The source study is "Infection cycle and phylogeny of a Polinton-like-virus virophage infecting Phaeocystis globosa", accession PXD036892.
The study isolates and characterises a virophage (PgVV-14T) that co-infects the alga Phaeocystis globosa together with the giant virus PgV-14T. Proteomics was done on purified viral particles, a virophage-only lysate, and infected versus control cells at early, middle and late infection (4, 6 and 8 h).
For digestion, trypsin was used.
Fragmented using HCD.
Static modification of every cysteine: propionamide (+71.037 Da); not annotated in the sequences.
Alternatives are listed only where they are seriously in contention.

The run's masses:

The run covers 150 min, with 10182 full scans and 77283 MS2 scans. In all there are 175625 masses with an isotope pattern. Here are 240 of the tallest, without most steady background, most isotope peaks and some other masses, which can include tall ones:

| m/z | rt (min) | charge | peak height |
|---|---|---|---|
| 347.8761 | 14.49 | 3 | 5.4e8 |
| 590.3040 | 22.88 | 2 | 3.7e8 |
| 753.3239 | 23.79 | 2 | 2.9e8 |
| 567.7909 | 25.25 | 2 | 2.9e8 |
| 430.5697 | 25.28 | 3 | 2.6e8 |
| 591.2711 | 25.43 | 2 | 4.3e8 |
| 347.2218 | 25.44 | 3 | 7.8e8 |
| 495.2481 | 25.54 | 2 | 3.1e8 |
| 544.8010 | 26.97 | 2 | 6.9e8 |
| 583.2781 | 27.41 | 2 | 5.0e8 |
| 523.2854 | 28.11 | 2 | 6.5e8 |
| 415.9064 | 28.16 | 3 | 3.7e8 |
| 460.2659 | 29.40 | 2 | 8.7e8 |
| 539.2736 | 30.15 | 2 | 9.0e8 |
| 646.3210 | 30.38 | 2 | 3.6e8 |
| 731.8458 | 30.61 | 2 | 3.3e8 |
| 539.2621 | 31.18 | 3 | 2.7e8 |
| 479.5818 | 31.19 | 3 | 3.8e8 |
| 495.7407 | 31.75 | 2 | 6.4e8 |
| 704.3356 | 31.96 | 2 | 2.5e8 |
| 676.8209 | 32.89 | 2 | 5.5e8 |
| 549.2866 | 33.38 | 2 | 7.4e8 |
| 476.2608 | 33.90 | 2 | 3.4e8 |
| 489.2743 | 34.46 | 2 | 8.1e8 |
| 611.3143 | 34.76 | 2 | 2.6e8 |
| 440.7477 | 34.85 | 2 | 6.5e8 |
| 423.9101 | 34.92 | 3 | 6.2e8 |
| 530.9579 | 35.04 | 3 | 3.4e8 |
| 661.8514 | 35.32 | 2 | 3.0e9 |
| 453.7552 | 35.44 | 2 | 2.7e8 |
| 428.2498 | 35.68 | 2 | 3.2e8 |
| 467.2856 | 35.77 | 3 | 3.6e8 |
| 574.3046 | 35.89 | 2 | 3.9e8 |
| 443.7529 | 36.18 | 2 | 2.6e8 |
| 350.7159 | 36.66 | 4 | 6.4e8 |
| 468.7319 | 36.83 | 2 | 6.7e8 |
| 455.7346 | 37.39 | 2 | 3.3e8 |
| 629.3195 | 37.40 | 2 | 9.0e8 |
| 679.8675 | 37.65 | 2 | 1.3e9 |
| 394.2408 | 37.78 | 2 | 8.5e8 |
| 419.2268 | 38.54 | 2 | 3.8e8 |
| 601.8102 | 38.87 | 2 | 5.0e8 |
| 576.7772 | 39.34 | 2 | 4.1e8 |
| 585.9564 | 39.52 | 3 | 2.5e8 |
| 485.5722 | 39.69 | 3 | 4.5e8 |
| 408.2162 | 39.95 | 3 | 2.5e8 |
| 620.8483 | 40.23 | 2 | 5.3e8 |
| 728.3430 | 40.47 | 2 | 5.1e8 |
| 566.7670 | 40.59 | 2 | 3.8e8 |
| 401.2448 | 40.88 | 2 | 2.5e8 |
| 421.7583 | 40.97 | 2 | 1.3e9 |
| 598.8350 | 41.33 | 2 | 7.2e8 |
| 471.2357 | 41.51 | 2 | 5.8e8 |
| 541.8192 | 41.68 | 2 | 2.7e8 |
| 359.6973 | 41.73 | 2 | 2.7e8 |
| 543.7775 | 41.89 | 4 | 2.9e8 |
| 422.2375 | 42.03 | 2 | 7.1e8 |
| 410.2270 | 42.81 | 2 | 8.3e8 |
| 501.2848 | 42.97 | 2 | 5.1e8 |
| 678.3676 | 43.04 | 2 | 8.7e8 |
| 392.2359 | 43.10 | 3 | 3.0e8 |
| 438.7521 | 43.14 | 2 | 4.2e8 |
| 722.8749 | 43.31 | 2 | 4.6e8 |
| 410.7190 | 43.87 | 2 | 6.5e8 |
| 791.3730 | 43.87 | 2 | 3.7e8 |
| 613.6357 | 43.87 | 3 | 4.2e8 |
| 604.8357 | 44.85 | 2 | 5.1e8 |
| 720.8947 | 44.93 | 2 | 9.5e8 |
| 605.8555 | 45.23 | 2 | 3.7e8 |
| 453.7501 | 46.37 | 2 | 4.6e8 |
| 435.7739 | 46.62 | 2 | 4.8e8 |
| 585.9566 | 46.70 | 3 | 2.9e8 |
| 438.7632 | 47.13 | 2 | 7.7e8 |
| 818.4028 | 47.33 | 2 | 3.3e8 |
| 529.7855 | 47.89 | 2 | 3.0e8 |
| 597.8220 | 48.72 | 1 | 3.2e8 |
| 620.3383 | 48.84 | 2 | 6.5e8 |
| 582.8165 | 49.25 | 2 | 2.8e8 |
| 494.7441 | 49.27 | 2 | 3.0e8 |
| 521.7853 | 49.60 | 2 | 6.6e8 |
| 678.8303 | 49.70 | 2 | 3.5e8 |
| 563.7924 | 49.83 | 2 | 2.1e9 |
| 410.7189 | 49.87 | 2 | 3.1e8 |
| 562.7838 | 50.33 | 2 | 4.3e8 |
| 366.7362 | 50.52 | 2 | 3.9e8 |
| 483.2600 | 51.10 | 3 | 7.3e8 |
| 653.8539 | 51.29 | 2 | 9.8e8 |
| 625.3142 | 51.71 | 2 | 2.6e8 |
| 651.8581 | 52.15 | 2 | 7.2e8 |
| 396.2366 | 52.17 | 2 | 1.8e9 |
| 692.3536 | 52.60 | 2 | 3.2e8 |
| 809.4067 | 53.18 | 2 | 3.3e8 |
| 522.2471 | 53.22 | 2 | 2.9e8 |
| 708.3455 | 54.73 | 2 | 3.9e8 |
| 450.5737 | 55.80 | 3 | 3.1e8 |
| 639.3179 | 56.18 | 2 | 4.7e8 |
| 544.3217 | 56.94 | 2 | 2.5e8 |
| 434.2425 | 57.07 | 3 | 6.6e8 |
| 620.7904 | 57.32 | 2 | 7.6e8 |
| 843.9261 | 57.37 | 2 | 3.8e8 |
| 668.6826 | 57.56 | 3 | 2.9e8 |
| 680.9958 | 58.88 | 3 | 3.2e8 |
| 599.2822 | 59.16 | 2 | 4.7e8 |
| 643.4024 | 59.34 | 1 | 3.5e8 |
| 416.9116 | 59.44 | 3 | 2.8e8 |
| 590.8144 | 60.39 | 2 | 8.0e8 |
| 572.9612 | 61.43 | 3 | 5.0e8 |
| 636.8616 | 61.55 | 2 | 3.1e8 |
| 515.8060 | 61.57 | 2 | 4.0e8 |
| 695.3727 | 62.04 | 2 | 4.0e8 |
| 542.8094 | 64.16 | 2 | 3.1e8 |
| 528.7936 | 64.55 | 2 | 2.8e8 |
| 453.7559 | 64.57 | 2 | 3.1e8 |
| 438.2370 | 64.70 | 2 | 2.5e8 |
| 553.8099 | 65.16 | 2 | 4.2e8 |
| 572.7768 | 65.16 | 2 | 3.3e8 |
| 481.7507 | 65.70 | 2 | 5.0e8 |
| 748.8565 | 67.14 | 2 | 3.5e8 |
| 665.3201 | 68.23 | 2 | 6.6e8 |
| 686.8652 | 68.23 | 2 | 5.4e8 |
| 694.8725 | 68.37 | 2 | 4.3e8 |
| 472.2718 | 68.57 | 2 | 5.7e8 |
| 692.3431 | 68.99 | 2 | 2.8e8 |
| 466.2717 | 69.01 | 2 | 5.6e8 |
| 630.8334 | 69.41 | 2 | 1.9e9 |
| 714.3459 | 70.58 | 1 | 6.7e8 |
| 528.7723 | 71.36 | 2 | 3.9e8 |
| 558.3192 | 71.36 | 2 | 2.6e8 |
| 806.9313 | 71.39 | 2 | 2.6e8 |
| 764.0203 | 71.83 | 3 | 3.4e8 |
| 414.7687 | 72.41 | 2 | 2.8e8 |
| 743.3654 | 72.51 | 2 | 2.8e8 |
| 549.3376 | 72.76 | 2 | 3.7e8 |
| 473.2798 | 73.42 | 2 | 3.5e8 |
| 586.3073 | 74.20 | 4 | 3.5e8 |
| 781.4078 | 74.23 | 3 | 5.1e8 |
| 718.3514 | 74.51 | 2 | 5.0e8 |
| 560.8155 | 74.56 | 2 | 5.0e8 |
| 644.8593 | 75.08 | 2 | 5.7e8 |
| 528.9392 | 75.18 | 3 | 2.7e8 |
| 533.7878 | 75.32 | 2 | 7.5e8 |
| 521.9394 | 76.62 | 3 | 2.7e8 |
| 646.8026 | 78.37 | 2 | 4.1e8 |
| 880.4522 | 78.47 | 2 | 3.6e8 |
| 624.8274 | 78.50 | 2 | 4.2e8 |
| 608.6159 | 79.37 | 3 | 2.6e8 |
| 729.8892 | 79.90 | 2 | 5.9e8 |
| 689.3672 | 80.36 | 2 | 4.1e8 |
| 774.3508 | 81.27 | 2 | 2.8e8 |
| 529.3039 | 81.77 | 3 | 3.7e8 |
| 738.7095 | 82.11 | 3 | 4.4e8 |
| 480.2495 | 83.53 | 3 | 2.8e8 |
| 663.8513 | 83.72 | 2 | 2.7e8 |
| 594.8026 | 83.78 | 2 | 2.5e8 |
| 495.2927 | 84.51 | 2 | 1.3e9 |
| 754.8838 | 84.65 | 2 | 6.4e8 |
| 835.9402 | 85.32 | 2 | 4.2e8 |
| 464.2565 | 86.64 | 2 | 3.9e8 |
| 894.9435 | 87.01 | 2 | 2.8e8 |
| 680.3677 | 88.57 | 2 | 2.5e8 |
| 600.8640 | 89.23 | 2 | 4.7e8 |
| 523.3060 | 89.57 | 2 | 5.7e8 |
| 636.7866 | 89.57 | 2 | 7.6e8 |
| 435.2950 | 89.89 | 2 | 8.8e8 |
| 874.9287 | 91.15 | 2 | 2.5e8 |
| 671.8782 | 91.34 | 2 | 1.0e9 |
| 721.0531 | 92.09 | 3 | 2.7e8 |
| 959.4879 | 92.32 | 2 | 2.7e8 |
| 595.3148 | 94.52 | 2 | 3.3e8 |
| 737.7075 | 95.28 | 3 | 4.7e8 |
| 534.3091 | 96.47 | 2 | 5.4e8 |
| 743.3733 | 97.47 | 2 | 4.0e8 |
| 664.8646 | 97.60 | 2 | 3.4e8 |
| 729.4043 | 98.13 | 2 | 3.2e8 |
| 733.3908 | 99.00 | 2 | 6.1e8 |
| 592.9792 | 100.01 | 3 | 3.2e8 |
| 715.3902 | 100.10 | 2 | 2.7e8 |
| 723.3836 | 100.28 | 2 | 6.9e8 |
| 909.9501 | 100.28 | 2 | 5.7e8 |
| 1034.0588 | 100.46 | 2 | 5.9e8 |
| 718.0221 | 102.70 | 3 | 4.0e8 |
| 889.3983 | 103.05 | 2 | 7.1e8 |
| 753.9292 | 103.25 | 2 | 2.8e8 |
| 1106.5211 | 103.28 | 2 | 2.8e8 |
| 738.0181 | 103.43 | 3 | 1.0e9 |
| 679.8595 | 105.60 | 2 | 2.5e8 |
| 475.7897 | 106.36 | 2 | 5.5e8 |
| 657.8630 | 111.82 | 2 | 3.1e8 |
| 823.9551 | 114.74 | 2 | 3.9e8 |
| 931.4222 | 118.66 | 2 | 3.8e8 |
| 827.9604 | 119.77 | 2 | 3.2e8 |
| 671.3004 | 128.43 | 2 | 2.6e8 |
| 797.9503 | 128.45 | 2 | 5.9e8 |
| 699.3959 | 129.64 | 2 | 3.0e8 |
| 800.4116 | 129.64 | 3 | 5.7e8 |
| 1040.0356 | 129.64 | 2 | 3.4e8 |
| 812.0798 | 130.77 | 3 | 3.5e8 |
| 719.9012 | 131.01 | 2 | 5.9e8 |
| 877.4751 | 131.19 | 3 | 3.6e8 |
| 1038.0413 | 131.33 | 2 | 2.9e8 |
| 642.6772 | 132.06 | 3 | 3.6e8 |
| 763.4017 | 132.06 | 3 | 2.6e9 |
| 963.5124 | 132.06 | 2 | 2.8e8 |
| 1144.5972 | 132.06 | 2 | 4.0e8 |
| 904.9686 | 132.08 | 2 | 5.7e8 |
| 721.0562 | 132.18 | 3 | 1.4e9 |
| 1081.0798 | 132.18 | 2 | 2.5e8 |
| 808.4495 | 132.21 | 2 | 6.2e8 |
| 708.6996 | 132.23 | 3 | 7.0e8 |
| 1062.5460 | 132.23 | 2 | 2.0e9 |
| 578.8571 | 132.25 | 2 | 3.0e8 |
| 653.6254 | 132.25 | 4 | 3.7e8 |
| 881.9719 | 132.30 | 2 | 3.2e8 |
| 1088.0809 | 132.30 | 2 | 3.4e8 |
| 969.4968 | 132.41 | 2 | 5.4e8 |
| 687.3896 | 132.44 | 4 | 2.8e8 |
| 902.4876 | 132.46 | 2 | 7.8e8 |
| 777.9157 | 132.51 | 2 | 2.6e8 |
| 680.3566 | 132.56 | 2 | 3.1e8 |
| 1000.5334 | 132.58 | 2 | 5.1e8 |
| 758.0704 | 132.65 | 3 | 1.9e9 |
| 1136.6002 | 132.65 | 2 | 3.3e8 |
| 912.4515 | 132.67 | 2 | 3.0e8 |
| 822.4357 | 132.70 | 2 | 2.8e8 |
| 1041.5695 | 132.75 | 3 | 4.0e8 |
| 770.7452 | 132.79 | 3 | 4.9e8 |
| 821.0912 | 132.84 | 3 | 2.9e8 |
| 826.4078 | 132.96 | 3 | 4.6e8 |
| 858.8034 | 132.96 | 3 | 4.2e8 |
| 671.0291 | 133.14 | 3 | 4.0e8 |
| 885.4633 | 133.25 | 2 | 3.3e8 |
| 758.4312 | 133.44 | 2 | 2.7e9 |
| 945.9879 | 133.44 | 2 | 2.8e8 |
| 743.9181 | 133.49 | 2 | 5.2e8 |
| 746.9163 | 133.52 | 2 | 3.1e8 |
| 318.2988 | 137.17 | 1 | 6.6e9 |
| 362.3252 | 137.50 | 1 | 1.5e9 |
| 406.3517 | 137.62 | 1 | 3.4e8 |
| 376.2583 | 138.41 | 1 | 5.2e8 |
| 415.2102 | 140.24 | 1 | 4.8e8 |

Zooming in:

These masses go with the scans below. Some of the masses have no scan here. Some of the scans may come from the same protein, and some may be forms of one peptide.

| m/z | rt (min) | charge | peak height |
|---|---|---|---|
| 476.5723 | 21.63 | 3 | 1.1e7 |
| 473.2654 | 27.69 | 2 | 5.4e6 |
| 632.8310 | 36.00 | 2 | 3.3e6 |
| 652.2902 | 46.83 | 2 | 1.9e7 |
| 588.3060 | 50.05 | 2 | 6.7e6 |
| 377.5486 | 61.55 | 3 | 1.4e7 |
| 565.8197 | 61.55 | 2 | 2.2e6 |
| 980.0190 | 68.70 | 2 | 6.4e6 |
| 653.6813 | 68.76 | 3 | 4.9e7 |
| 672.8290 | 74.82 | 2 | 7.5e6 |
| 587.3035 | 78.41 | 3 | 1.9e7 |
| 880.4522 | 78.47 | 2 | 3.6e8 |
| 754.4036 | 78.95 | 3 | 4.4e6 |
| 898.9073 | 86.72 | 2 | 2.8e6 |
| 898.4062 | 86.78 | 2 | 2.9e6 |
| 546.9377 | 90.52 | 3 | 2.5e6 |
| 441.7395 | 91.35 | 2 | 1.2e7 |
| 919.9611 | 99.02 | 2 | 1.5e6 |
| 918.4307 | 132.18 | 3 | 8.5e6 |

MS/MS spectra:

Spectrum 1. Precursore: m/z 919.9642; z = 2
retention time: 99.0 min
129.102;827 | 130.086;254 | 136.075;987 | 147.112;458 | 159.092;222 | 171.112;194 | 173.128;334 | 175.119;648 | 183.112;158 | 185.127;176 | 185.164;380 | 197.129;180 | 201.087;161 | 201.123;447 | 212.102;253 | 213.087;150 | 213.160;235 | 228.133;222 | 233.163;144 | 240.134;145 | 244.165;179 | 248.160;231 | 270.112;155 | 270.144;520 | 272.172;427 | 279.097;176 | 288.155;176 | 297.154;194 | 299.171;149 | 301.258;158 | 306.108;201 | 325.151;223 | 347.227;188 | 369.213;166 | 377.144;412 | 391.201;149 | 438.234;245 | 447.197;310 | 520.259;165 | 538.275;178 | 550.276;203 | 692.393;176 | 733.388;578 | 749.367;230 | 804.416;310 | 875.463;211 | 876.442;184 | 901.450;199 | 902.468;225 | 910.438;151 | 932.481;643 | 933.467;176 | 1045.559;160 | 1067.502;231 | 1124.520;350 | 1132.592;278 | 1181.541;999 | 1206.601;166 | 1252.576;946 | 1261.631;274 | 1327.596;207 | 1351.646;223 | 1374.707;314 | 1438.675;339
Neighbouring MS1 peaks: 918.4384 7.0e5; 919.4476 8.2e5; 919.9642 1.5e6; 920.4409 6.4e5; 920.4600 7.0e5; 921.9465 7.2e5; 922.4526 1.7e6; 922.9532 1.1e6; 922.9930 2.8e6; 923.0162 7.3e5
Rank 1: SISISVAGGGGGFGAAGGFGGR
Assignment confidence: confident, 99%
Peak assignments: {"173.128": "a2", "175.119": "y1", "183.112": "b2-H2O", "201.123": "b2", "228.133": "internal VAG", "270.144": "b3-H2O", "288.155": "b3", "550.276": "y6", "749.367": "y9", "876.442": "y21++", "1067.502": "y13", "1124.520": "y14", "1181.541": "y15", "1252.576": "y16", "1351.646": "y17", "1438.675": "y18"}

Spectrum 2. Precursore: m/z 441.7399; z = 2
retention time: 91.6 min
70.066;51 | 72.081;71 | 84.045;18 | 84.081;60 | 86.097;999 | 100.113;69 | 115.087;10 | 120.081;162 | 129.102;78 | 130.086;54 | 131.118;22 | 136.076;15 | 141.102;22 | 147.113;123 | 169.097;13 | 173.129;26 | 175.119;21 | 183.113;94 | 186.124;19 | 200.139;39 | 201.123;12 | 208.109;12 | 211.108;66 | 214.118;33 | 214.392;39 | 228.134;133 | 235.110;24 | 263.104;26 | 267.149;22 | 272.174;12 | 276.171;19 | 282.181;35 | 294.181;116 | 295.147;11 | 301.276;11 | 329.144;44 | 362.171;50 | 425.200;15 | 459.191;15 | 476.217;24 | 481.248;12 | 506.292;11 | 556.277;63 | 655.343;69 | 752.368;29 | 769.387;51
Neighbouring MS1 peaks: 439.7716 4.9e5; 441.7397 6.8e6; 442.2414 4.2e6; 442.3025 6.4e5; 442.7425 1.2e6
Rank 1: LNVDFFK
Assignment confidence: probable, 95%
Peak assignments: {"72.081": "immonium V", "84.081": "immonium K-NH3", "86.097": "immonium L/I", "120.081": "immonium F", "129.102": "y1-H2O", "130.086": "y1-NH3", "147.113": "y1", "186.124": "internal NV-CO", "200.139": "a2", "211.108": "b2-NH3", "214.118": "internal NV", "228.134": "b2", "235.110": "internal DF-CO", "263.104": "internal DF", "276.171": "y2-H2O", "294.181": "y2", "329.144": "internal NVD", "362.171": "internal VDF", "425.200": "b4-NH3", "556.277": "y4", "655.343": "y5", "769.387": "y6"}

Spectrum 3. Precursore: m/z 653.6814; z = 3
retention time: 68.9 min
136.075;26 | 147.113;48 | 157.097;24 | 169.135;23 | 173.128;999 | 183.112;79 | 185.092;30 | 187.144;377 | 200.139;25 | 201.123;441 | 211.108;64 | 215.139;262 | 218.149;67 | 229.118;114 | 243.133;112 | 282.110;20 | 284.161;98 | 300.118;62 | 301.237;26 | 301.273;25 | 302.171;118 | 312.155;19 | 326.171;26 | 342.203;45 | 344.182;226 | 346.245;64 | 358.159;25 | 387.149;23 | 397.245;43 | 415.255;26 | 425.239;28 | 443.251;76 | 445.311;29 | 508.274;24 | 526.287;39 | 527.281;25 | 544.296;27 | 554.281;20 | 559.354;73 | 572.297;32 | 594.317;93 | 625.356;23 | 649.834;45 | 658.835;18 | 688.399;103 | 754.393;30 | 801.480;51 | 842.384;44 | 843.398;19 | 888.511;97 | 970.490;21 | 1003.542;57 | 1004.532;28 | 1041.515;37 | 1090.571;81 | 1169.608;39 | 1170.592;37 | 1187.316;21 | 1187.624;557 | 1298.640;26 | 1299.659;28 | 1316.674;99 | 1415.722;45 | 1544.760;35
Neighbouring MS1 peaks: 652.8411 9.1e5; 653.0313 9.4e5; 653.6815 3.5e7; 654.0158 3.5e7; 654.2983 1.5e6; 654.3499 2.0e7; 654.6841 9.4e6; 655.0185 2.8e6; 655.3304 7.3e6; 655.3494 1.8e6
Rank 1: TVTLEVEPSDSIENVKAK
Assignment confidence: confident, 99%
Peak assignments: {"147.113": "y1", "157.097": "internal PS-CO", "173.128": "a2", "183.112": "b2-H2O", "185.092": "internal PS", "187.144": "internal TL-CO", "200.139": "y2-H2O", "201.123": "b2", "211.108": "internal EV-H2O", "215.139": "internal TL", "218.149": "y2", "229.118": "internal EV", "243.133": "internal LE", "282.110": "internal PSD-H2O", "284.161": "b3-H2O", "300.118": "internal PSD", "302.171": "b3", "326.171": "internal VEP", "342.203": "internal LEV", "344.182": "internal TLE", "346.245": "y3", "358.159": "internal EVE", "387.149": "internal PSDS", "397.245": "b4-H2O", "415.255": "b4", "443.251": "internal VTLE", "445.311": "y4", "526.287": "b5-H2O", "544.296": "b5", "559.354": "y5", "594.317": "y11++", "625.356": "b6-H2O", "649.834": "y12-H2O++", "658.835": "y12++", "688.399": "y6", "754.393": "b7-H2O", "801.480": "y7", "888.511": "y8", "1003.542": "y9", "1090.571": "y10", "1169.608": "y11-H2O", "1170.592": "y11-NH3", "1187.624": "y11", "1298.640": "y12-H2O", "1316.674": "y12", "1415.722": "y13", "1544.760": "y14"}

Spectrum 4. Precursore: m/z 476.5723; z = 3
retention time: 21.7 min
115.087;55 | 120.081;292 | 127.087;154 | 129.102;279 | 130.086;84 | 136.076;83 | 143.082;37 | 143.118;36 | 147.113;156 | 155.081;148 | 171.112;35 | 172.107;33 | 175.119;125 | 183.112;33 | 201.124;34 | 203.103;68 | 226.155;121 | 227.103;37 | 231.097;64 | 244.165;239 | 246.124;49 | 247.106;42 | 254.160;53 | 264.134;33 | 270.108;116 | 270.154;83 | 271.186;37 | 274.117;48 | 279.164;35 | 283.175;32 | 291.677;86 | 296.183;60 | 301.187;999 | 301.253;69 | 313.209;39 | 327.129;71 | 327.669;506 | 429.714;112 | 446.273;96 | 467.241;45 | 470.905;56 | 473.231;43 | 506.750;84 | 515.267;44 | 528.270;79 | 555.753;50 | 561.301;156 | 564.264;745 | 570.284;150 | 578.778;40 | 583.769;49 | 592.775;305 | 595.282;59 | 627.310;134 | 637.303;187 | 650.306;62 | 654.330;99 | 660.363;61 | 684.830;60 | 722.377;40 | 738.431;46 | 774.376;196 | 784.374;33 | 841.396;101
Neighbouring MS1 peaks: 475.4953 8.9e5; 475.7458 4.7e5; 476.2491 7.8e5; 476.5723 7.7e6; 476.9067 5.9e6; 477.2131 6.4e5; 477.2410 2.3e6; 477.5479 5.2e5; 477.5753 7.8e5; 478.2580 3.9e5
Rank 1: RRPEDFGPGDGPK
Assignment confidence: confident, 99%
Peak assignments: {"120.081": "immonium F", "127.087": "internal GP-CO", "129.102": "y1-H2O", "130.086": "y1-NH3", "147.113": "y1", "155.081": "internal GP", "226.155": "y2-H2O", "227.103": "internal PE", "244.165": "y2", "254.160": "internal RP", "270.108": "internal PGD", "270.154": "b4++", "283.175": "y3-H2O", "296.183": "b2-NH3", "301.187": "y3", "313.209": "b2", "327.129": "internal GPGD", "327.669": "b5++", "429.714": "b7++", "473.231": "y5", "506.750": "b9++", "555.753": "b10-NH3++", "564.264": "b10++", "570.284": "y6", "583.769": "b11-H2O++", "592.775": "b11++", "627.310": "y7", "637.303": "b5-NH3", "654.330": "b5", "774.376": "y8", "784.374": "b6-NH3", "841.396": "b7-NH3"}

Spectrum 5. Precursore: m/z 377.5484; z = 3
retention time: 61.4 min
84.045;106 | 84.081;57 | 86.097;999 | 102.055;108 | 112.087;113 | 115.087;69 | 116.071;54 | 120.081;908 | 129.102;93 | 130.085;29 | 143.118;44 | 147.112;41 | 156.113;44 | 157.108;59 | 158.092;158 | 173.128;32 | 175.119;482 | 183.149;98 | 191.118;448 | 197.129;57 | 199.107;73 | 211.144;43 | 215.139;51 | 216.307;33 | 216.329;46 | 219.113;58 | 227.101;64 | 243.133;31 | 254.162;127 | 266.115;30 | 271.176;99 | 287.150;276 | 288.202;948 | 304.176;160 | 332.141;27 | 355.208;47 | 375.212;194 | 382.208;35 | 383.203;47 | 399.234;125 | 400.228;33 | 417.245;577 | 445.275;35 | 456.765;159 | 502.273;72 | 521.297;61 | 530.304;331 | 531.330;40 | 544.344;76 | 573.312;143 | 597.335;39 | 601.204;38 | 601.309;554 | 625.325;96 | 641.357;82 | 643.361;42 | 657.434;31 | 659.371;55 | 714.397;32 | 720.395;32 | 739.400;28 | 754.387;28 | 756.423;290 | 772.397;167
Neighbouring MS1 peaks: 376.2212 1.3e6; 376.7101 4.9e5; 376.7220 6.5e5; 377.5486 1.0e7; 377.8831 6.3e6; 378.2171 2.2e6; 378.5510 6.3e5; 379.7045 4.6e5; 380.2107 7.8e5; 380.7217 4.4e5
Rank 1: AFRPEIELR
Assignment confidence: confident, 99%
Peak assignments: {"84.045": "immonium E-H2O", "86.097": "immonium L/I", "102.055": "immonium E", "112.087": "immonium R-NH3", "120.081": "immonium F", "157.108": "y1-H2O", "158.092": "y1-NH3", "175.119": "y1", "191.118": "a2", "199.107": "internal PE-CO", "215.139": "internal EI-CO", "219.113": "b2", "227.101": "internal PE", "243.133": "internal EI", "254.162": "internal RP", "271.176": "y2-NH3", "288.202": "y2", "304.176": "internal FR", "375.212": "b3", "383.203": "internal RPE", "399.234": "y3-H2O", "417.245": "y3", "456.765": "y7++", "521.297": "y8-H2O++", "530.304": "y8++", "573.312": "a5", "601.309": "b5", "641.357": "y5-H2O", "659.371": "y5", "714.397": "b6", "739.400": "y6-NH3", "756.423": "y6"}

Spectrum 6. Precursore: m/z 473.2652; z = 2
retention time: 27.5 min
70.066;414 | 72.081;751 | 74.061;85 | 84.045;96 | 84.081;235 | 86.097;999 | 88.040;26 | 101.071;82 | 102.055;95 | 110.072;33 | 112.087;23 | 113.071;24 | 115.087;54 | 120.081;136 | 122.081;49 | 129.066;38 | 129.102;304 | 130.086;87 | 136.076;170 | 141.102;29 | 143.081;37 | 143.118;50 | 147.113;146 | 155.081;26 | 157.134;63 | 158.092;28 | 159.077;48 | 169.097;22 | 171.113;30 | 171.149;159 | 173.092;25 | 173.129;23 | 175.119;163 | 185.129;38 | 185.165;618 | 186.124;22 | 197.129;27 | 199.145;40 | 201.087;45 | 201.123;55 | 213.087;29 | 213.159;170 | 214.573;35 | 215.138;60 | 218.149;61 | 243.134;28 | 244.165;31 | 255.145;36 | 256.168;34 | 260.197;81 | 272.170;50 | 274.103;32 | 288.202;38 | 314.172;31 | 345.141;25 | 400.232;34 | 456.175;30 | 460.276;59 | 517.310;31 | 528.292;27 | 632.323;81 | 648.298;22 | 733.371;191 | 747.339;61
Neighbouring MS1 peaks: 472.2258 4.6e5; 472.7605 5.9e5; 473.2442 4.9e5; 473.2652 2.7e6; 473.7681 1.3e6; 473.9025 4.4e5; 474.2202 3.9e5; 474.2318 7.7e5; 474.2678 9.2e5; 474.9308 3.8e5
Rank 1: LVTGDAEIK
Assignment confidence: likely, 75%
Peak assignments: {"72.081": "immonium V", "74.061": "immonium T", "84.045": "immonium E-H2O", "84.081": "immonium K-NH3", "86.097": "immonium L/I", "88.040": "immonium D", "102.055": "immonium E", "129.102": "y1-H2O", "130.086": "y1-NH3", "147.113": "y1", "159.077": "internal TG", "173.092": "internal AE-CO", "173.129": "internal VT-CO", "185.165": "a2", "201.087": "internal AE", "201.123": "internal VT", "213.159": "b2", "215.138": "internal EI-CO", "243.134": "internal EI", "260.197": "y2", "274.103": "internal TGD", "314.172": "internal AEI", "345.141": "internal TGDA", "460.276": "y4", "632.323": "y6", "733.371": "y7"}

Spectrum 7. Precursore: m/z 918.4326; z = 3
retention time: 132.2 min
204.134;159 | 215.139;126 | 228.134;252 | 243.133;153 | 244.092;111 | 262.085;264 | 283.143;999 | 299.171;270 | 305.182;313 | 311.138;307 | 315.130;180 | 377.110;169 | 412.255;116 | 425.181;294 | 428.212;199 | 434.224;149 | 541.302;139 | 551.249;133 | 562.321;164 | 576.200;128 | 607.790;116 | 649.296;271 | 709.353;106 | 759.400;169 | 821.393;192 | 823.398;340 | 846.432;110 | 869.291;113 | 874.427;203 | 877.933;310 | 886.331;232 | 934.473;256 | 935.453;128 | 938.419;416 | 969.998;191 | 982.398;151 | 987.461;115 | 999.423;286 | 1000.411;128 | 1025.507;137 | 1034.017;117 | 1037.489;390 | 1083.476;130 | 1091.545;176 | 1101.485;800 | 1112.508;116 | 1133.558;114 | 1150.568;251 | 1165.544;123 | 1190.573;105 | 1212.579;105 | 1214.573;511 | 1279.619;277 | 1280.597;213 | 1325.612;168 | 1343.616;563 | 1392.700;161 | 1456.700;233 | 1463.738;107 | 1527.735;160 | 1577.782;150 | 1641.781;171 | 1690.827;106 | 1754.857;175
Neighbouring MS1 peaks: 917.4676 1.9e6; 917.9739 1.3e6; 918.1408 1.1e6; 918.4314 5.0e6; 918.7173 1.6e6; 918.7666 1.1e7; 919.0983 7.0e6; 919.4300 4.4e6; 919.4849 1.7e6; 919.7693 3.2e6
Rank 1: YFNM[+15.9949]DQAILNALEIYDNM[+15.9949]KETGK
Assignment confidence: confident, 99%
Peak assignments: {"204.134": "y2", "215.139": "internal LE-CO", "228.134": "internal LN", "243.133": "internal LE", "244.092": "internal DQ", "262.085": "internal NM[+15.9949]", "283.143": "a2", "299.171": "internal LNA", "305.182": "y3", "311.138": "b2", "315.130": "internal DQA", "377.110": "internal NM[+15.9949]D", "412.255": "internal AILN", "425.181": "b3", "428.212": "internal DQAI", "434.224": "y4", "551.249": "y9++", "562.321": "y5", "607.790": "y10++", "709.353": "y6", "759.400": "y7-CH4SO", "821.393": "y14++", "823.398": "y7", "874.427": "y8-CH4SO", "877.933": "y15++", "886.331": "b7", "934.473": "y16++", "938.419": "y8", "969.998": "y17++", "982.398": "b8-NH3", "999.423": "b8", "1025.507": "y18-NH3++", "1034.017": "y18++", "1037.489": "y9-CH4SO", "1083.476": "y9-H2O", "1091.545": "y19++", "1101.485": "y9", "1112.508": "b9", "1150.568": "y10-CH4SO", "1214.573": "y10", "1279.619": "y11-CH4SO", "1325.612": "y11-H2O", "1343.616": "y11", "1392.700": "y12-CH4SO", "1456.700": "y12", "1463.738": "y13-CH4SO", "1527.735": "y13", "1577.782": "y14-CH4SO", "1641.781": "y14", "1754.857": "y15"}

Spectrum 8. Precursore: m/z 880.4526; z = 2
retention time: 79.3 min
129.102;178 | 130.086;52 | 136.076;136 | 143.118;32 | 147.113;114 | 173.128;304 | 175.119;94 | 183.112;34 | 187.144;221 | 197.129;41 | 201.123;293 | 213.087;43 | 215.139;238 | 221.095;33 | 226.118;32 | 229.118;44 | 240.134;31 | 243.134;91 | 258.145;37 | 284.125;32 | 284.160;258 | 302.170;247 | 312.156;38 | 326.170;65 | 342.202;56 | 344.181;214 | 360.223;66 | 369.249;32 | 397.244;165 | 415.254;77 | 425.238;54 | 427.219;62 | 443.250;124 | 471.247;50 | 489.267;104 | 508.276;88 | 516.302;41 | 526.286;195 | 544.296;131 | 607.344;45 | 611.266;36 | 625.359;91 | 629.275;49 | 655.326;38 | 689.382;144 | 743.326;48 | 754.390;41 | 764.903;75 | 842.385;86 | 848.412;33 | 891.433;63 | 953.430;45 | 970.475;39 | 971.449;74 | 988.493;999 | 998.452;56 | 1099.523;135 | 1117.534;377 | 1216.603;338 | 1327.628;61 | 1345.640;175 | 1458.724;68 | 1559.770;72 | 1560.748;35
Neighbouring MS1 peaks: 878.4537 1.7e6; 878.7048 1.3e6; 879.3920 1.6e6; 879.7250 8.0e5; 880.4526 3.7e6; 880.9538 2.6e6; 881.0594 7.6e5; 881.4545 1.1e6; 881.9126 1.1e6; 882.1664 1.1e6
Against scan 3, this peptide measures about 199.13 Da lighter. The peaks in common include that scan's b2, b3, b4, b5 and y1. Shifted by that mass: that scan's y5 to 360.223 (y3 here), y6 to 489.267 (y4 here), y8 to 689.382 (y6 here), y10 to 891.433 (y8 here), y11 to 988.493 (y9 here).
Rank 1: TVTLEVEPSDSIENVK
Assignment confidence: confident, 99%
Peak assignments: {"129.102": "y1-H2O", "130.086": "y1-NH3", "147.113": "y1", "173.128": "a2", "183.112": "b2-H2O", "187.144": "internal TL-CO", "197.129": "internal TL-H2O", "201.123": "b2", "215.139": "internal TL", "229.118": "internal EV", "243.134": "internal LE", "284.160": "b3-H2O", "302.170": "b3", "326.170": "internal VEP", "342.202": "internal LEV", "344.181": "internal TLE", "360.223": "y3", "397.244": "b4-H2O", "415.254": "b4", "443.250": "internal VTLE", "471.247": "internal LEVE", "489.267": "y4", "516.302": "a5", "526.286": "b5-H2O", "544.296": "b5", "625.359": "b6-H2O", "629.275": "internal PSDSIE", "689.382": "y6", "754.390": "b7-H2O", "891.433": "y8", "970.475": "y9-H2O", "988.493": "y9", "1099.523": "y10-H2O", "1117.534": "y10", "1216.603": "y11", "1327.628": "y12-H2O", "1345.640": "y12", "1458.724": "y13", "1559.770": "y14"}

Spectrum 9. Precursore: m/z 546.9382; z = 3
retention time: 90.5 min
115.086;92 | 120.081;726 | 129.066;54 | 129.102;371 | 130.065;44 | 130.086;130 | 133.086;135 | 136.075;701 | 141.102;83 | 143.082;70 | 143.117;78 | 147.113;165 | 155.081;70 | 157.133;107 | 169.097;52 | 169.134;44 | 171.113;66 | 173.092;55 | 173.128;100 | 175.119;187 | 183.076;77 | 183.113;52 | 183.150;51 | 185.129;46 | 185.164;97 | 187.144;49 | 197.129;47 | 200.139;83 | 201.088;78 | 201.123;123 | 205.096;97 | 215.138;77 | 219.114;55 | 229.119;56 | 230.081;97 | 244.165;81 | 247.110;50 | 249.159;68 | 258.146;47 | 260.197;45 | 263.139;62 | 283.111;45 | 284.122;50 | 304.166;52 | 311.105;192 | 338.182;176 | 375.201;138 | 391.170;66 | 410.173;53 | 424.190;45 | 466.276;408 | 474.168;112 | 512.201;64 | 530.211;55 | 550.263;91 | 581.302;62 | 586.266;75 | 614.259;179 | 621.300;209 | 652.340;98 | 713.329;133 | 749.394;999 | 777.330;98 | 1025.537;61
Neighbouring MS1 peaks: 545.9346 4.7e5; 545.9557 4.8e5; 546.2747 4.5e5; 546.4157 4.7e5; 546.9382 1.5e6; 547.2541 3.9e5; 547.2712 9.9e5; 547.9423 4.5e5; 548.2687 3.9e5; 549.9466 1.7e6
Rank 1: FGVYM[+15.9949]YIPADYRK
Assignment confidence: confident, 99%
Peak assignments: {"120.081": "immonium F", "129.102": "y1-H2O", "130.086": "y1-NH3", "136.075": "immonium Y", "141.102": "internal PA-CO", "147.113": "y1", "169.097": "internal PA", "205.096": "b2", "263.139": "internal VY", "283.111": "internal YM[+15.9949]-CO", "284.122": "internal PAD", "304.166": "b3", "311.105": "internal YM[+15.9949]", "375.201": "y6++", "410.173": "internal VYM[+15.9949]", "424.190": "internal M[+15.9949]YI", "466.276": "y3", "474.168": "internal YM[+15.9949]Y", "550.263": "b5-CH4SO", "581.302": "y4", "586.266": "a5", "614.259": "b5", "652.340": "y5", "713.329": "b6-CH4SO", "749.394": "y6", "777.330": "b6", "1025.537": "y8"}

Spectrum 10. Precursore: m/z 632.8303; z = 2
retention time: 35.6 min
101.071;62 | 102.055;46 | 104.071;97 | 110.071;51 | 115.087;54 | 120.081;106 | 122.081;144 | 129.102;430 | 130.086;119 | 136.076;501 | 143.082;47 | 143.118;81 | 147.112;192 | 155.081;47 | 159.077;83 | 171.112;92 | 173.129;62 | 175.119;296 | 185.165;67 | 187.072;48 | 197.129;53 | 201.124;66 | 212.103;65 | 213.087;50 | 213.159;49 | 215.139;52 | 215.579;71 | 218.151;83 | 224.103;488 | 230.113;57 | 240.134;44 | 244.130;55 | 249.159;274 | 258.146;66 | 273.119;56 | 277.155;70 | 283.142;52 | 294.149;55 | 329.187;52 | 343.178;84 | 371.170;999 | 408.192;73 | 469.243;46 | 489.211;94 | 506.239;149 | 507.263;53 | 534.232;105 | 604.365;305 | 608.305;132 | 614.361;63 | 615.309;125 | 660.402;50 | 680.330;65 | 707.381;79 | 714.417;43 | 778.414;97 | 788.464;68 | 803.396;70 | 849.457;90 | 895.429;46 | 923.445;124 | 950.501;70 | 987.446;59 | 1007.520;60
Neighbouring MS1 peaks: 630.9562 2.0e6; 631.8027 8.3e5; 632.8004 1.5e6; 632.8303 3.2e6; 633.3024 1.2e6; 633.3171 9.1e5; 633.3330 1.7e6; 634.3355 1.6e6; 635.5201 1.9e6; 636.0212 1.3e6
Rank 1: SGLGTAAVTVM[+15.9949]NK
Assignment confidence: confident, 99%
Peak assignments: {"129.102": "y1-H2O", "130.086": "y1-NH3", "147.112": "y1", "240.134": "b3-H2O", "244.130": "y2-NH3", "258.146": "b3", "408.192": "y3", "469.243": "b6-H2O", "507.263": "y4", "608.305": "y5", "707.381": "y6", "714.417": "y7-CH4SO", "778.414": "y7", "849.457": "y8", "950.501": "y9", "1007.520": "y10"}

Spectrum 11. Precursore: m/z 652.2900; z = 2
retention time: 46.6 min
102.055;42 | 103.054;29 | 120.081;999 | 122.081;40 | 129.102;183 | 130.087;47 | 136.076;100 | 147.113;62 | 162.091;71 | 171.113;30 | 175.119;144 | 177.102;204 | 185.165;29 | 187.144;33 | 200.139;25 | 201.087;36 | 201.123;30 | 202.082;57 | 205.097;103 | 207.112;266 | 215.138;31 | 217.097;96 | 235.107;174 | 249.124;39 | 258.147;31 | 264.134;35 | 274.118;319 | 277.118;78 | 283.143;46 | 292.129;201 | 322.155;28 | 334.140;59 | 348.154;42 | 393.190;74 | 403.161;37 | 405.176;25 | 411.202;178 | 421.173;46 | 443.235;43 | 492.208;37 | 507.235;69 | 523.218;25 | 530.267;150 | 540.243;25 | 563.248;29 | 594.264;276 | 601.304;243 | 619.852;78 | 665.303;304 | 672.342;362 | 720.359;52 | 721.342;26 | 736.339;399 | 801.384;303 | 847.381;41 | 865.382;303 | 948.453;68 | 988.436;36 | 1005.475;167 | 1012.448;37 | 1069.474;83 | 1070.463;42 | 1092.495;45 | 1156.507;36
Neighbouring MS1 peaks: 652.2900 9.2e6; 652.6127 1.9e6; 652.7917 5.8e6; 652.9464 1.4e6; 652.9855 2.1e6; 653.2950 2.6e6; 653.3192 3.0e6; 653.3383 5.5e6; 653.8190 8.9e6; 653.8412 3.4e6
Rank 1: FSGFEAASNAM[+15.9949]R
Assignment confidence: confident, 99%
Peak assignments: {"102.055": "immonium E", "120.081": "immonium F", "175.119": "y1", "177.102": "internal GF-CO", "201.087": "internal EA", "202.082": "internal SN", "205.097": "internal GF", "207.112": "a2", "217.097": "b2-H2O", "235.107": "b2", "249.124": "internal FE-CO", "264.134": "a3", "274.118": "b3-H2O", "277.118": "internal FE", "292.129": "b3", "322.155": "y2", "334.140": "internal GFE", "348.154": "internal FEA", "393.190": "y3", "405.176": "internal GFEA", "421.173": "internal SGFE", "443.235": "y4-CH4SO", "507.235": "y4", "530.267": "y5-CH4SO", "594.264": "y5", "601.304": "y6-CH4SO", "665.303": "y6", "672.342": "y7-CH4SO", "736.339": "y7", "801.384": "y8-CH4SO", "847.381": "y8-H2O", "865.382": "y8", "948.453": "y9-CH4SO", "1005.475": "y10-CH4SO", "1012.448": "y9", "1069.474": "y10", "1156.507": "y11"}

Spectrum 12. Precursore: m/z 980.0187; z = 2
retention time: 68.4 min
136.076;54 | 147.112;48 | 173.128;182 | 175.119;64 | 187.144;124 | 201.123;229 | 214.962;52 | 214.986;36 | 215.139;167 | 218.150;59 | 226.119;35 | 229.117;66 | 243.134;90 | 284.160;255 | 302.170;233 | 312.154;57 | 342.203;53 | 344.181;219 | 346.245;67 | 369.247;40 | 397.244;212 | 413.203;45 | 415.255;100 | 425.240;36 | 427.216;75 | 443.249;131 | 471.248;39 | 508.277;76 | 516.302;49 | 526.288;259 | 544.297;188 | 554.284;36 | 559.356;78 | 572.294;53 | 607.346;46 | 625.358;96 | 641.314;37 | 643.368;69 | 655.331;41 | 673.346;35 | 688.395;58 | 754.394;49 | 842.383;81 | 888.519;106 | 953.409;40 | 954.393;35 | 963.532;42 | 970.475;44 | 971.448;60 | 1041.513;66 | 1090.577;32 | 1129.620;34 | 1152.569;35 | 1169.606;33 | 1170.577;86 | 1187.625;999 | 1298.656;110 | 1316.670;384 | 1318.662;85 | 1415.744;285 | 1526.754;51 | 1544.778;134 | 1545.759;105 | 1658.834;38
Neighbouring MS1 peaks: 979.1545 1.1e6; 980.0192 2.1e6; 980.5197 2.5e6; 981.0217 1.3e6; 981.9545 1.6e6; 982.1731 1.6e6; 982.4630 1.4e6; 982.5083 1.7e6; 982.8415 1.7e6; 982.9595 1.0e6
Same neutral mass as scan 3, at another charge and at about the same time. The peaks in common include scan 3's y5, y6, y8, y10, y11, y12, y13 and y14.
Rank 1: TVTLEVEPSDSIENVKAK
Assignment confidence: confident, 99%
Peak assignments: {"147.112": "y1", "173.128": "a2", "187.144": "internal TL-CO", "201.123": "b2", "215.139": "internal TL", "218.150": "y2", "229.117": "internal EV", "243.134": "internal LE", "284.160": "b3-H2O", "302.170": "b3", "342.203": "internal LEV", "344.181": "internal TLE", "346.245": "y3", "397.244": "b4-H2O", "413.203": "internal VEPS", "415.255": "b4", "443.249": "internal VTLE", "471.248": "internal LEVE", "516.302": "a5", "526.288": "b5-H2O", "544.297": "b5", "559.356": "y5", "625.358": "b6-H2O", "643.368": "b6", "688.395": "y6", "754.394": "b7-H2O", "888.519": "y8", "1090.577": "y10", "1169.606": "y11-H2O", "1187.625": "y11", "1298.656": "y12-H2O", "1316.670": "y12", "1415.744": "y13", "1526.754": "y14-H2O", "1544.778": "y14"}

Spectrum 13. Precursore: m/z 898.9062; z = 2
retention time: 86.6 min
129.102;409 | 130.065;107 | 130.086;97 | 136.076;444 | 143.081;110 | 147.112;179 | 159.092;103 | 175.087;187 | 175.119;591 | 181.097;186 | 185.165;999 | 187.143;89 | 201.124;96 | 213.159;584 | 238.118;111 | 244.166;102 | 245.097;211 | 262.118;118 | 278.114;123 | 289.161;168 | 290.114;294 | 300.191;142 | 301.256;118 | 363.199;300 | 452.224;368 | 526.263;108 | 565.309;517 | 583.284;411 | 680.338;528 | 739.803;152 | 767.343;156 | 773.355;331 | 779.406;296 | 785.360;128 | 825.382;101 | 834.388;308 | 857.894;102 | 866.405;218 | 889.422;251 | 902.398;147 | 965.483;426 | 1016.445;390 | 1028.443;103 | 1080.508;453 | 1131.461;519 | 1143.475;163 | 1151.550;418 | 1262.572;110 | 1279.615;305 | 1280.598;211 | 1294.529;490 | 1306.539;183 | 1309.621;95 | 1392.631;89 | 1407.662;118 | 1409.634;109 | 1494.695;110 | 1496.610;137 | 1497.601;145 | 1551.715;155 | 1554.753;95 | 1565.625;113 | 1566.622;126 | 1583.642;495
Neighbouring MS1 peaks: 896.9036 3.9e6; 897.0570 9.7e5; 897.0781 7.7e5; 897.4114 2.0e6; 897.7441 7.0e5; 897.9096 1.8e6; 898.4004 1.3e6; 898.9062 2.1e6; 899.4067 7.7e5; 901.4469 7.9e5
Rank 1: MP[+15.9949]GSQQADWVDIYNR at M+1
Assignment confidence: possible, 55%
Alternatives: M[+15.9949]PGSQQADWVDIYNR at M+1 (possible, 45%)
The peaks do not settle the modification site.
Peak assignments, taking the likeliest candidate: {"136.076": "immonium Y", "159.092": "immonium W", "175.119": "y1", "245.097": "b2", "289.161": "y2", "452.224": "y3", "565.309": "y4", "680.338": "y5", "779.406": "y6", "965.483": "y7", "1080.508": "y8", "1151.550": "y9", "1262.572": "y10-NH3", "1279.615": "y10", "1407.662": "y11", "1494.695": "y12", "1551.715": "y13"}

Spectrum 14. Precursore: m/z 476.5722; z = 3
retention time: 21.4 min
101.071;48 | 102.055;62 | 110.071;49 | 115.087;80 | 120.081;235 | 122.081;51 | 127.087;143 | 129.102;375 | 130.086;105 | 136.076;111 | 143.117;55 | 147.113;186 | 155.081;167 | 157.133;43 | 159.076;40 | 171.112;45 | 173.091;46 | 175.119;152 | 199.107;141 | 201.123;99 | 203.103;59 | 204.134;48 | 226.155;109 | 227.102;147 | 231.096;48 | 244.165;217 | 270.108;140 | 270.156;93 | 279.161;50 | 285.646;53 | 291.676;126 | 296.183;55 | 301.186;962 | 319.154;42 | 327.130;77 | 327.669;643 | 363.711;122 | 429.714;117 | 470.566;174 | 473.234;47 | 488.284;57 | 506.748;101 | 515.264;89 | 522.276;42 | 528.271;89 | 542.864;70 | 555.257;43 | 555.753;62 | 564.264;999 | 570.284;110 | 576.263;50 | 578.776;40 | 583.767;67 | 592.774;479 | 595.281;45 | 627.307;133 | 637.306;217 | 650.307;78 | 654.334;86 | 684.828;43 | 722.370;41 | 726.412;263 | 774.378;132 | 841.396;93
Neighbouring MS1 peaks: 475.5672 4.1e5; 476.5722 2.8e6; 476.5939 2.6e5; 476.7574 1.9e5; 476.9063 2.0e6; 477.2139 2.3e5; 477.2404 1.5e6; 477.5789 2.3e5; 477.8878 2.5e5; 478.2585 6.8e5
The same precursor as scan 4 and at about the same time. The peaks in common include scan 4's b11++, y1, y2, y3, y5, y6, y7 and y8.
Rank 1: RRPEDFGPGDGPK
Assignment confidence: confident, 99%
Peak assignments: {"102.055": "immonium E", "120.081": "immonium F", "127.087": "internal GP-CO", "129.102": "y1-H2O", "130.086": "y1-NH3", "147.113": "y1", "155.081": "internal GP", "199.107": "internal PE-CO", "226.155": "y2-H2O", "227.102": "internal PE", "244.165": "y2", "270.108": "internal PGD", "270.156": "b4++", "285.646": "y6++", "296.183": "b2-NH3", "301.186": "y3", "319.154": "b5-NH3++", "327.130": "internal GPGD", "327.669": "b5++", "429.714": "b7++", "470.566": "precursor-H2O+++", "473.234": "y5", "506.748": "b9++", "522.276": "b4-NH3", "555.257": "b10-H2O++", "555.753": "b10-NH3++", "564.264": "b10++", "570.284": "y6", "583.767": "b11-H2O++", "592.774": "b11++", "627.307": "y7", "637.306": "b5-NH3", "654.334": "b5", "774.378": "y8", "841.396": "b7-NH3"}

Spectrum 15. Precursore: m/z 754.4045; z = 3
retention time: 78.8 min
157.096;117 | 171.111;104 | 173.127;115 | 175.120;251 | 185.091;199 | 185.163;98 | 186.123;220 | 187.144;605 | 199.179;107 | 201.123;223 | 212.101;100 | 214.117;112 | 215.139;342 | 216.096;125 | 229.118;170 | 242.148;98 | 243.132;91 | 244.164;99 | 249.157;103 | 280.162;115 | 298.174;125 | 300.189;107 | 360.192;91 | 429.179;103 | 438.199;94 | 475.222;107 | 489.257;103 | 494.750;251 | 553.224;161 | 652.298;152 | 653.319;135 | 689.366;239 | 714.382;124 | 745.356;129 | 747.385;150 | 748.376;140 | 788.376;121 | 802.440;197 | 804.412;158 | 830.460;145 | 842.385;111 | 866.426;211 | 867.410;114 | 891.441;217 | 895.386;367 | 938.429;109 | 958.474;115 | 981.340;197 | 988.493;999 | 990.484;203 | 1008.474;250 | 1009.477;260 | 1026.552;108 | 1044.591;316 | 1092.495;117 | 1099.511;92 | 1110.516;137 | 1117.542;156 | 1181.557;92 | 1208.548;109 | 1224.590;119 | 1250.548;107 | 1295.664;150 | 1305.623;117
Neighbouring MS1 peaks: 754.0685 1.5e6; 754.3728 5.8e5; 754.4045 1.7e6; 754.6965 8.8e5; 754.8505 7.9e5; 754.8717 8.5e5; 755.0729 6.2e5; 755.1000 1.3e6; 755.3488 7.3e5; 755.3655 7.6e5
Rank 1: TLTGKTVTLEVEPSDSIENVK at M+1
Assignment confidence: probable, 90%
Peak assignments: {"187.144": "a2", "215.139": "b2", "242.148": "b5-H2O++", "298.174": "b3-H2O", "494.750": "y9++", "804.412": "y7", "891.441": "y8", "988.493": "y9", "1044.591": "b10", "1117.542": "y10"}

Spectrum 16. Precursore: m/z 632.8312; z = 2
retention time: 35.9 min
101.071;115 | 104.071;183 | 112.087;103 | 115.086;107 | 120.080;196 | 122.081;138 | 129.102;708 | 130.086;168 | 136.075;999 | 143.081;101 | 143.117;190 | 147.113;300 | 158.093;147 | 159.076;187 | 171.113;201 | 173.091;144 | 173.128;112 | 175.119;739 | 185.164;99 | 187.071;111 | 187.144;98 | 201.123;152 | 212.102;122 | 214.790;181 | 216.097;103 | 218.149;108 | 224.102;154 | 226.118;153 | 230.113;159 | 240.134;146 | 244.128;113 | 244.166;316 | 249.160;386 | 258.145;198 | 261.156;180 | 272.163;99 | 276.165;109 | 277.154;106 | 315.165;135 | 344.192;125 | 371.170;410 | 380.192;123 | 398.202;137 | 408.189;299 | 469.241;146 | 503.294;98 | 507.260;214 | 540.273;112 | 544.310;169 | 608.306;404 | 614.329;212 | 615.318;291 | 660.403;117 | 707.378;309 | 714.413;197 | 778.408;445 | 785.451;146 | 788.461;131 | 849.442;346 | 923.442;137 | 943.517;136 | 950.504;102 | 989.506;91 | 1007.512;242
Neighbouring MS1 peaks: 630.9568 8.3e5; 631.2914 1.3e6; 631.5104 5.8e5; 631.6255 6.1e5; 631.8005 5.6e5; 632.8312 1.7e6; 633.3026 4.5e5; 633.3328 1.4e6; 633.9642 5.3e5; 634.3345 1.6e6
Same precursor as scan 10 and at about the same time. Shared peaks include that scan's y3, y4, y5, y6, y7, y8, y9 and y10.
Rank 1: SGLGTAAVTVM[+15.9949]NK
Assignment confidence: confident, 99%
Peak assignments: {"129.102": "y1-H2O", "130.086": "y1-NH3", "147.113": "y1", "212.102": "internal GTA-H2O", "230.113": "internal GTA", "240.134": "b3-H2O", "244.128": "y2-NH3", "258.145": "b3", "261.156": "y2", "272.163": "internal LGT", "315.165": "b4", "344.192": "y3-CH4SO", "398.202": "b5-H2O", "408.189": "y3", "469.241": "b6-H2O", "507.260": "y4", "540.273": "b7-H2O", "544.310": "y5-CH4SO", "608.306": "y5", "707.378": "y6", "714.413": "y7-CH4SO", "778.408": "y7", "785.451": "y8-CH4SO", "849.442": "y8", "943.517": "y10-CH4SO", "950.504": "y9", "989.506": "y10-H2O", "1007.512": "y10"}

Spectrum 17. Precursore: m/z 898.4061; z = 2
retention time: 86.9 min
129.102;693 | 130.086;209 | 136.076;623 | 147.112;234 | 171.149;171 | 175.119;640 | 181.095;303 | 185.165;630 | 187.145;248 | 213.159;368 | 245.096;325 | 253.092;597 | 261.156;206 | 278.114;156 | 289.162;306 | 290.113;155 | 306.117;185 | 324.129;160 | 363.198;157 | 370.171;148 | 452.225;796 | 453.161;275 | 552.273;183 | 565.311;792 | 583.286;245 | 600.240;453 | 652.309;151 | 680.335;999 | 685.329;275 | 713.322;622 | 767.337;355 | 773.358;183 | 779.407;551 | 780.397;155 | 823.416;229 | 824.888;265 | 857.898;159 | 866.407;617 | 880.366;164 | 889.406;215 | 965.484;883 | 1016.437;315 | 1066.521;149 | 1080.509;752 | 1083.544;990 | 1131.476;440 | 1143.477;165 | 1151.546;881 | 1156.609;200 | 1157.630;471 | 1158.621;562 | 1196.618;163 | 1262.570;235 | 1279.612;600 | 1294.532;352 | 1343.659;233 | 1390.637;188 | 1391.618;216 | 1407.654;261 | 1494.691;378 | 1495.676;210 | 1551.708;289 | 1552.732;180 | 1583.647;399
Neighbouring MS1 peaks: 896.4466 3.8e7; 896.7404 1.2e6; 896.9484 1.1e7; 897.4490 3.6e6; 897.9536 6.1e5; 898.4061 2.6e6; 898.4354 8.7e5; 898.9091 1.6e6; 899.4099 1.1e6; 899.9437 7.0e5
Rank 1: M[+15.9949]PGSQQADWVDIYNR
Assignment confidence: confident, 99%
Peak assignments: {"136.076": "immonium Y", "175.119": "y1", "181.095": "b2-CH4SO", "245.096": "b2", "278.114": "internal YN", "289.162": "y2", "370.171": "internal PGSQ", "452.225": "y3", "565.311": "y4", "652.309": "b7-CH4SO", "680.335": "y5", "779.407": "y6", "824.888": "y14++", "866.407": "precursor-CH4SO++", "889.406": "precursor-H2O++", "965.484": "y7", "1080.509": "y8", "1151.546": "y9", "1262.570": "y10-NH3", "1279.612": "y10", "1390.637": "y11-NH3", "1407.654": "y11", "1494.691": "y12", "1551.708": "y13"}

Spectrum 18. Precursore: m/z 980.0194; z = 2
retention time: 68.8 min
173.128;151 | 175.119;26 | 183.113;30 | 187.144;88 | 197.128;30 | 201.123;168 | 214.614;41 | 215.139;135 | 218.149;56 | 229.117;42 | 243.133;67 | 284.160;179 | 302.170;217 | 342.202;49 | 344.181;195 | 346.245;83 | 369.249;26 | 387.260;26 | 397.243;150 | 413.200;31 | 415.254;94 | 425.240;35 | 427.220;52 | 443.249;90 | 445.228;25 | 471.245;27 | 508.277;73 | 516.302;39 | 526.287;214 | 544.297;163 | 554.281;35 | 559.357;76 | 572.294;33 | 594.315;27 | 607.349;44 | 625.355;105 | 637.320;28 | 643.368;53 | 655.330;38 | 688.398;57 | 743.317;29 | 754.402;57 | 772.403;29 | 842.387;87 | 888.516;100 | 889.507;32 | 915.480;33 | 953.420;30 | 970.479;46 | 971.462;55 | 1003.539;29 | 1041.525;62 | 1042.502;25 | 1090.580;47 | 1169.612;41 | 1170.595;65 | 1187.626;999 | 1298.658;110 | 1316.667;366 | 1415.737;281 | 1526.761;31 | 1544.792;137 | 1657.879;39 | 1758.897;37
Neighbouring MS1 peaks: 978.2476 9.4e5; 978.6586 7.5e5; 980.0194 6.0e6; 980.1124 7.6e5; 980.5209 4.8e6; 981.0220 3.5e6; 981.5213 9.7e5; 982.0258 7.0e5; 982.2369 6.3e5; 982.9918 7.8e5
The same precursor as scan 12 and at about the same time. Recurring here: that scan's y5, y6, y8, y10, y11, y12, y13 and y14.
Rank 1: TVTLEVEPSDSIENVKAK
Assignment confidence: confident, 99%
Peak assignments: {"173.128": "a2", "183.113": "b2-H2O", "187.144": "internal TL-CO", "197.128": "internal TL-H2O", "201.123": "b2", "215.139": "internal TL", "218.149": "y2", "229.117": "internal EV", "243.133": "internal LE", "284.160": "b3-H2O", "302.170": "b3", "342.202": "internal LEV", "344.181": "internal TLE", "346.245": "y3", "387.260": "a4", "397.243": "b4-H2O", "413.200": "internal VEPS", "415.254": "b4", "443.249": "internal VTLE", "471.245": "internal LEVE", "516.302": "a5", "526.287": "b5-H2O", "544.297": "b5", "559.357": "y5", "594.315": "y11++", "625.355": "b6-H2O", "643.368": "b6", "688.398": "y6", "754.402": "b7-H2O", "772.403": "b7", "888.516": "y8", "1003.539": "y9", "1090.580": "y10", "1169.612": "y11-H2O", "1170.595": "y11-NH3", "1187.626": "y11", "1298.658": "y12-H2O", "1316.667": "y12", "1415.737": "y13", "1526.761": "y14-H2O", "1544.792": "y14", "1657.879": "y15", "1758.897": "y16"}

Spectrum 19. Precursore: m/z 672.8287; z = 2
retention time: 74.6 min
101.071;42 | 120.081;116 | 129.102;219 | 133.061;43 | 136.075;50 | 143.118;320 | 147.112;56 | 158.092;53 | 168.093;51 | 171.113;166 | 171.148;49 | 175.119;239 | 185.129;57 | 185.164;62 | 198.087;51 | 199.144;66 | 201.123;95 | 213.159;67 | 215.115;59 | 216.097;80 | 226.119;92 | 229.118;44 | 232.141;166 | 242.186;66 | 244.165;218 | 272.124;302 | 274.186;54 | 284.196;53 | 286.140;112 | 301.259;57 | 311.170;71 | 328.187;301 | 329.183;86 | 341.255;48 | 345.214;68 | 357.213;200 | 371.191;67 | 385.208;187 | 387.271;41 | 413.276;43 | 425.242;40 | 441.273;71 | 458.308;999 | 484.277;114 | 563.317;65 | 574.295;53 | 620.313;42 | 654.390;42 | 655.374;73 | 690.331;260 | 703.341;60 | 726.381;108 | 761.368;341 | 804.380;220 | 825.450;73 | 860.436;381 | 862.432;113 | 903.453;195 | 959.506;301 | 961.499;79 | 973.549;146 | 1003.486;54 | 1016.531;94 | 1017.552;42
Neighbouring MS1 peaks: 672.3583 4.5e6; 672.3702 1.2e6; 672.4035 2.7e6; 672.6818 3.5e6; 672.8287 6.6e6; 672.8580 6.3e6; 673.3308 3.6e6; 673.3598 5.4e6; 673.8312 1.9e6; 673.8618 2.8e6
Rank 1: GLDSM[+15.9949]VYFATPK
Assignment confidence: confident, 99%
Peak assignments: {"120.081": "immonium F", "129.102": "y1-H2O", "136.075": "immonium Y", "143.118": "a2", "147.112": "y1", "171.113": "b2", "244.165": "y2", "286.140": "b3", "328.187": "y3-NH3", "345.214": "y3", "563.317": "y5", "726.381": "y6", "825.450": "y7"}

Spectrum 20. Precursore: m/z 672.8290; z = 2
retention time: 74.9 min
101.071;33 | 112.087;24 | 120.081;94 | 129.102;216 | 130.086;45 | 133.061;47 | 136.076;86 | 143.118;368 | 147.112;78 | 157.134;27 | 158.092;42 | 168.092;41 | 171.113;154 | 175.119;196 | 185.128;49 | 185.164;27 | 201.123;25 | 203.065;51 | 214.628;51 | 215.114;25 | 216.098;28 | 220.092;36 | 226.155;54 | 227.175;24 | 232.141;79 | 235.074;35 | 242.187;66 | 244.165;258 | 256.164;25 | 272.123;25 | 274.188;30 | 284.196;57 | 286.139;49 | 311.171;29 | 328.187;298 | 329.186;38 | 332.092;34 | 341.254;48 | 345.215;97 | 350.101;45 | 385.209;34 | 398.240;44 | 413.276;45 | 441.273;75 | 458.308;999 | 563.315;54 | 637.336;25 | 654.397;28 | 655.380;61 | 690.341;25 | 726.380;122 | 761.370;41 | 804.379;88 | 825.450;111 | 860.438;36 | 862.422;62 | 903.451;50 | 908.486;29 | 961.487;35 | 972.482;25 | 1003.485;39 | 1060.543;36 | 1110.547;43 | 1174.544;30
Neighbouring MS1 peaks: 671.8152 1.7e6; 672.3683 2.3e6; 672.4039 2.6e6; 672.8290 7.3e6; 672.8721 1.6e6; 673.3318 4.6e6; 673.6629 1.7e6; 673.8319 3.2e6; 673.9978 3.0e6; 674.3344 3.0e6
Same precursor as scan 19 and at about the same time. Shared peaks include scan 19's b2, b3, y1, y2, y3, y5, y6 and y7.
Rank 1: GLDSM[+15.9949]VYFATPK
Assignment confidence: confident, 99%
Peak assignments: {"120.081": "immonium F", "129.102": "y1-H2O", "130.086": "y1-NH3", "136.076": "immonium Y", "143.118": "a2", "147.112": "y1", "171.113": "b2", "226.155": "y2-H2O", "244.165": "y2", "286.139": "b3", "328.187": "y3-NH3", "332.092": "internal DSM[+15.9949]-H2O", "345.215": "y3", "350.101": "internal DSM[+15.9949]", "398.240": "y4-H2O", "563.315": "y5", "726.380": "y6", "825.450": "y7", "908.486": "y8-CH4SO", "972.482": "y8", "1110.547": "y10-CH4SO", "1174.544": "y10"}

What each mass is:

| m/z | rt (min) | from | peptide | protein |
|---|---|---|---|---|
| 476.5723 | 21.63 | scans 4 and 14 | RRPEDFGPGDGPK | UDP-galactopyranose mutase C-terminal domain-containing protein (A0A7S0EXE5) |
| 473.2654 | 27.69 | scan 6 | LVTGDAEIK (uncertain) | NADH dehydrogenase [ubiquinone] flavoprotein 1, mitochondrial (A0A7S0F2Y0), if the peptide is right |
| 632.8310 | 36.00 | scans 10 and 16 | SGLGTAAVTVM[+15.9949]NK | NADH dehydrogenase [ubiquinone] flavoprotein 1, mitochondrial (A0A7S0F2Y0) |
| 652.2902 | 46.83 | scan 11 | FSGFEAASNAM[+15.9949]R | Uncharacterized protein (A0A7S0END0) |
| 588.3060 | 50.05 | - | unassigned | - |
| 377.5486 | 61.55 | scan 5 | AFRPEIELR | NADH dehydrogenase [ubiquinone] flavoprotein 1, mitochondrial (A0A7S0F2Y0) |
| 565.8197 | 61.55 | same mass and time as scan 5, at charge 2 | AFRPEIELR | NADH dehydrogenase [ubiquinone] flavoprotein 1, mitochondrial (A0A7S0F2Y0) |
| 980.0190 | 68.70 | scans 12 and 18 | TVTLEVEPSDSIENVKAK | Ubiquitin-like domain-containing protein (A0A7S0HKS1) |
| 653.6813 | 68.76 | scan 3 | TVTLEVEPSDSIENVKAK | Ubiquitin-like domain-containing protein (A0A7S0HKS1) |
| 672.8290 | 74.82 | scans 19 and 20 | GLDSM[+15.9949]VYFATPK | Uncharacterized protein (A0A7S0END0) |
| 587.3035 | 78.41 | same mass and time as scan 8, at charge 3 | TVTLEVEPSDSIENVK | Ubiquitin-like domain-containing protein (A0A7S0HKS1) |
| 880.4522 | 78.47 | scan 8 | TVTLEVEPSDSIENVK | Ubiquitin-like domain-containing protein (A0A7S0HKS1) |
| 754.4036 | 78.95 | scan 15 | TLTGKTVTLEVEPSDSIENVK at M+1 | Ubiquitin-like domain-containing protein (A0A7S0HKS1) |
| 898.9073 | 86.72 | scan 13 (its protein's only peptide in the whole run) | MP[+15.9949]GSQQADWVDIYNR at M+1 (site uncertain) | ATP-dependent Clp protease proteolytic subunit (A0A7S0EQD3) (rests on one peptide) |
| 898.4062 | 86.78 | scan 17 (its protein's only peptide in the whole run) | M[+15.9949]PGSQQADWVDIYNR | ATP-dependent Clp protease proteolytic subunit (A0A7S0EQD3) (rests on one peptide) |
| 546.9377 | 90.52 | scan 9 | FGVYM[+15.9949]YIPADYRK | Uncharacterized protein (A0A7S0END0) |
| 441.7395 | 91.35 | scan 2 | LNVDFFK | UDP-galactopyranose mutase C-terminal domain-containing protein (A0A7S0EXE5) |
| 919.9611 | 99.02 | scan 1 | SISISVAGGGGGFGAAGGFGGR | KRT2 of Homo sapiens (or a close relative), a contaminant |
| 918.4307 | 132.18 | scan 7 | YFNM[+15.9949]DQAILNALEIYDNM[+15.9949]KETGK | UDP-galactopyranose mutase C-terminal domain-containing protein (A0A7S0EXE5) |

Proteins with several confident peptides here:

- Scans 2, 4, 7 and 14: 3 peptides of UDP-galactopyranose mutase C-terminal domain-containing protein (PANT1444_LOCUS14182, A0A7S0EXE5, Phaeocystis antarctica). These scans cover residues 203-209, 349-371 and 376-388 of its 388 residues.
- Scans 3, 8, 12, 15 and 18: 3 peptides of Ubiquitin-like domain-containing protein (PANT1444_LOCUS7827, A0A7S0HKS1, Phaeocystis antarctica). These scans cover residues 33-55 of its 135 residues.
- Scans 5, 10 and 16: 2 peptides of NADH dehydrogenase [ubiquinone] flavoprotein 1, mitochondrial (PANT1444_LOCUS16296, A0A7S0F2Y0, Phaeocystis antarctica). These scans cover residues 345-357 and 439-447 of its 464 residues. Scan 6 may belong here too.
- Scans 9, 11, 19 and 20: 3 peptides of Uncharacterized protein (PANT1444_LOCUS11078, A0A7S0END0, Phaeocystis antarctica). These scans cover residues 67-78, 83-94 and 185-197 of its 316 residues.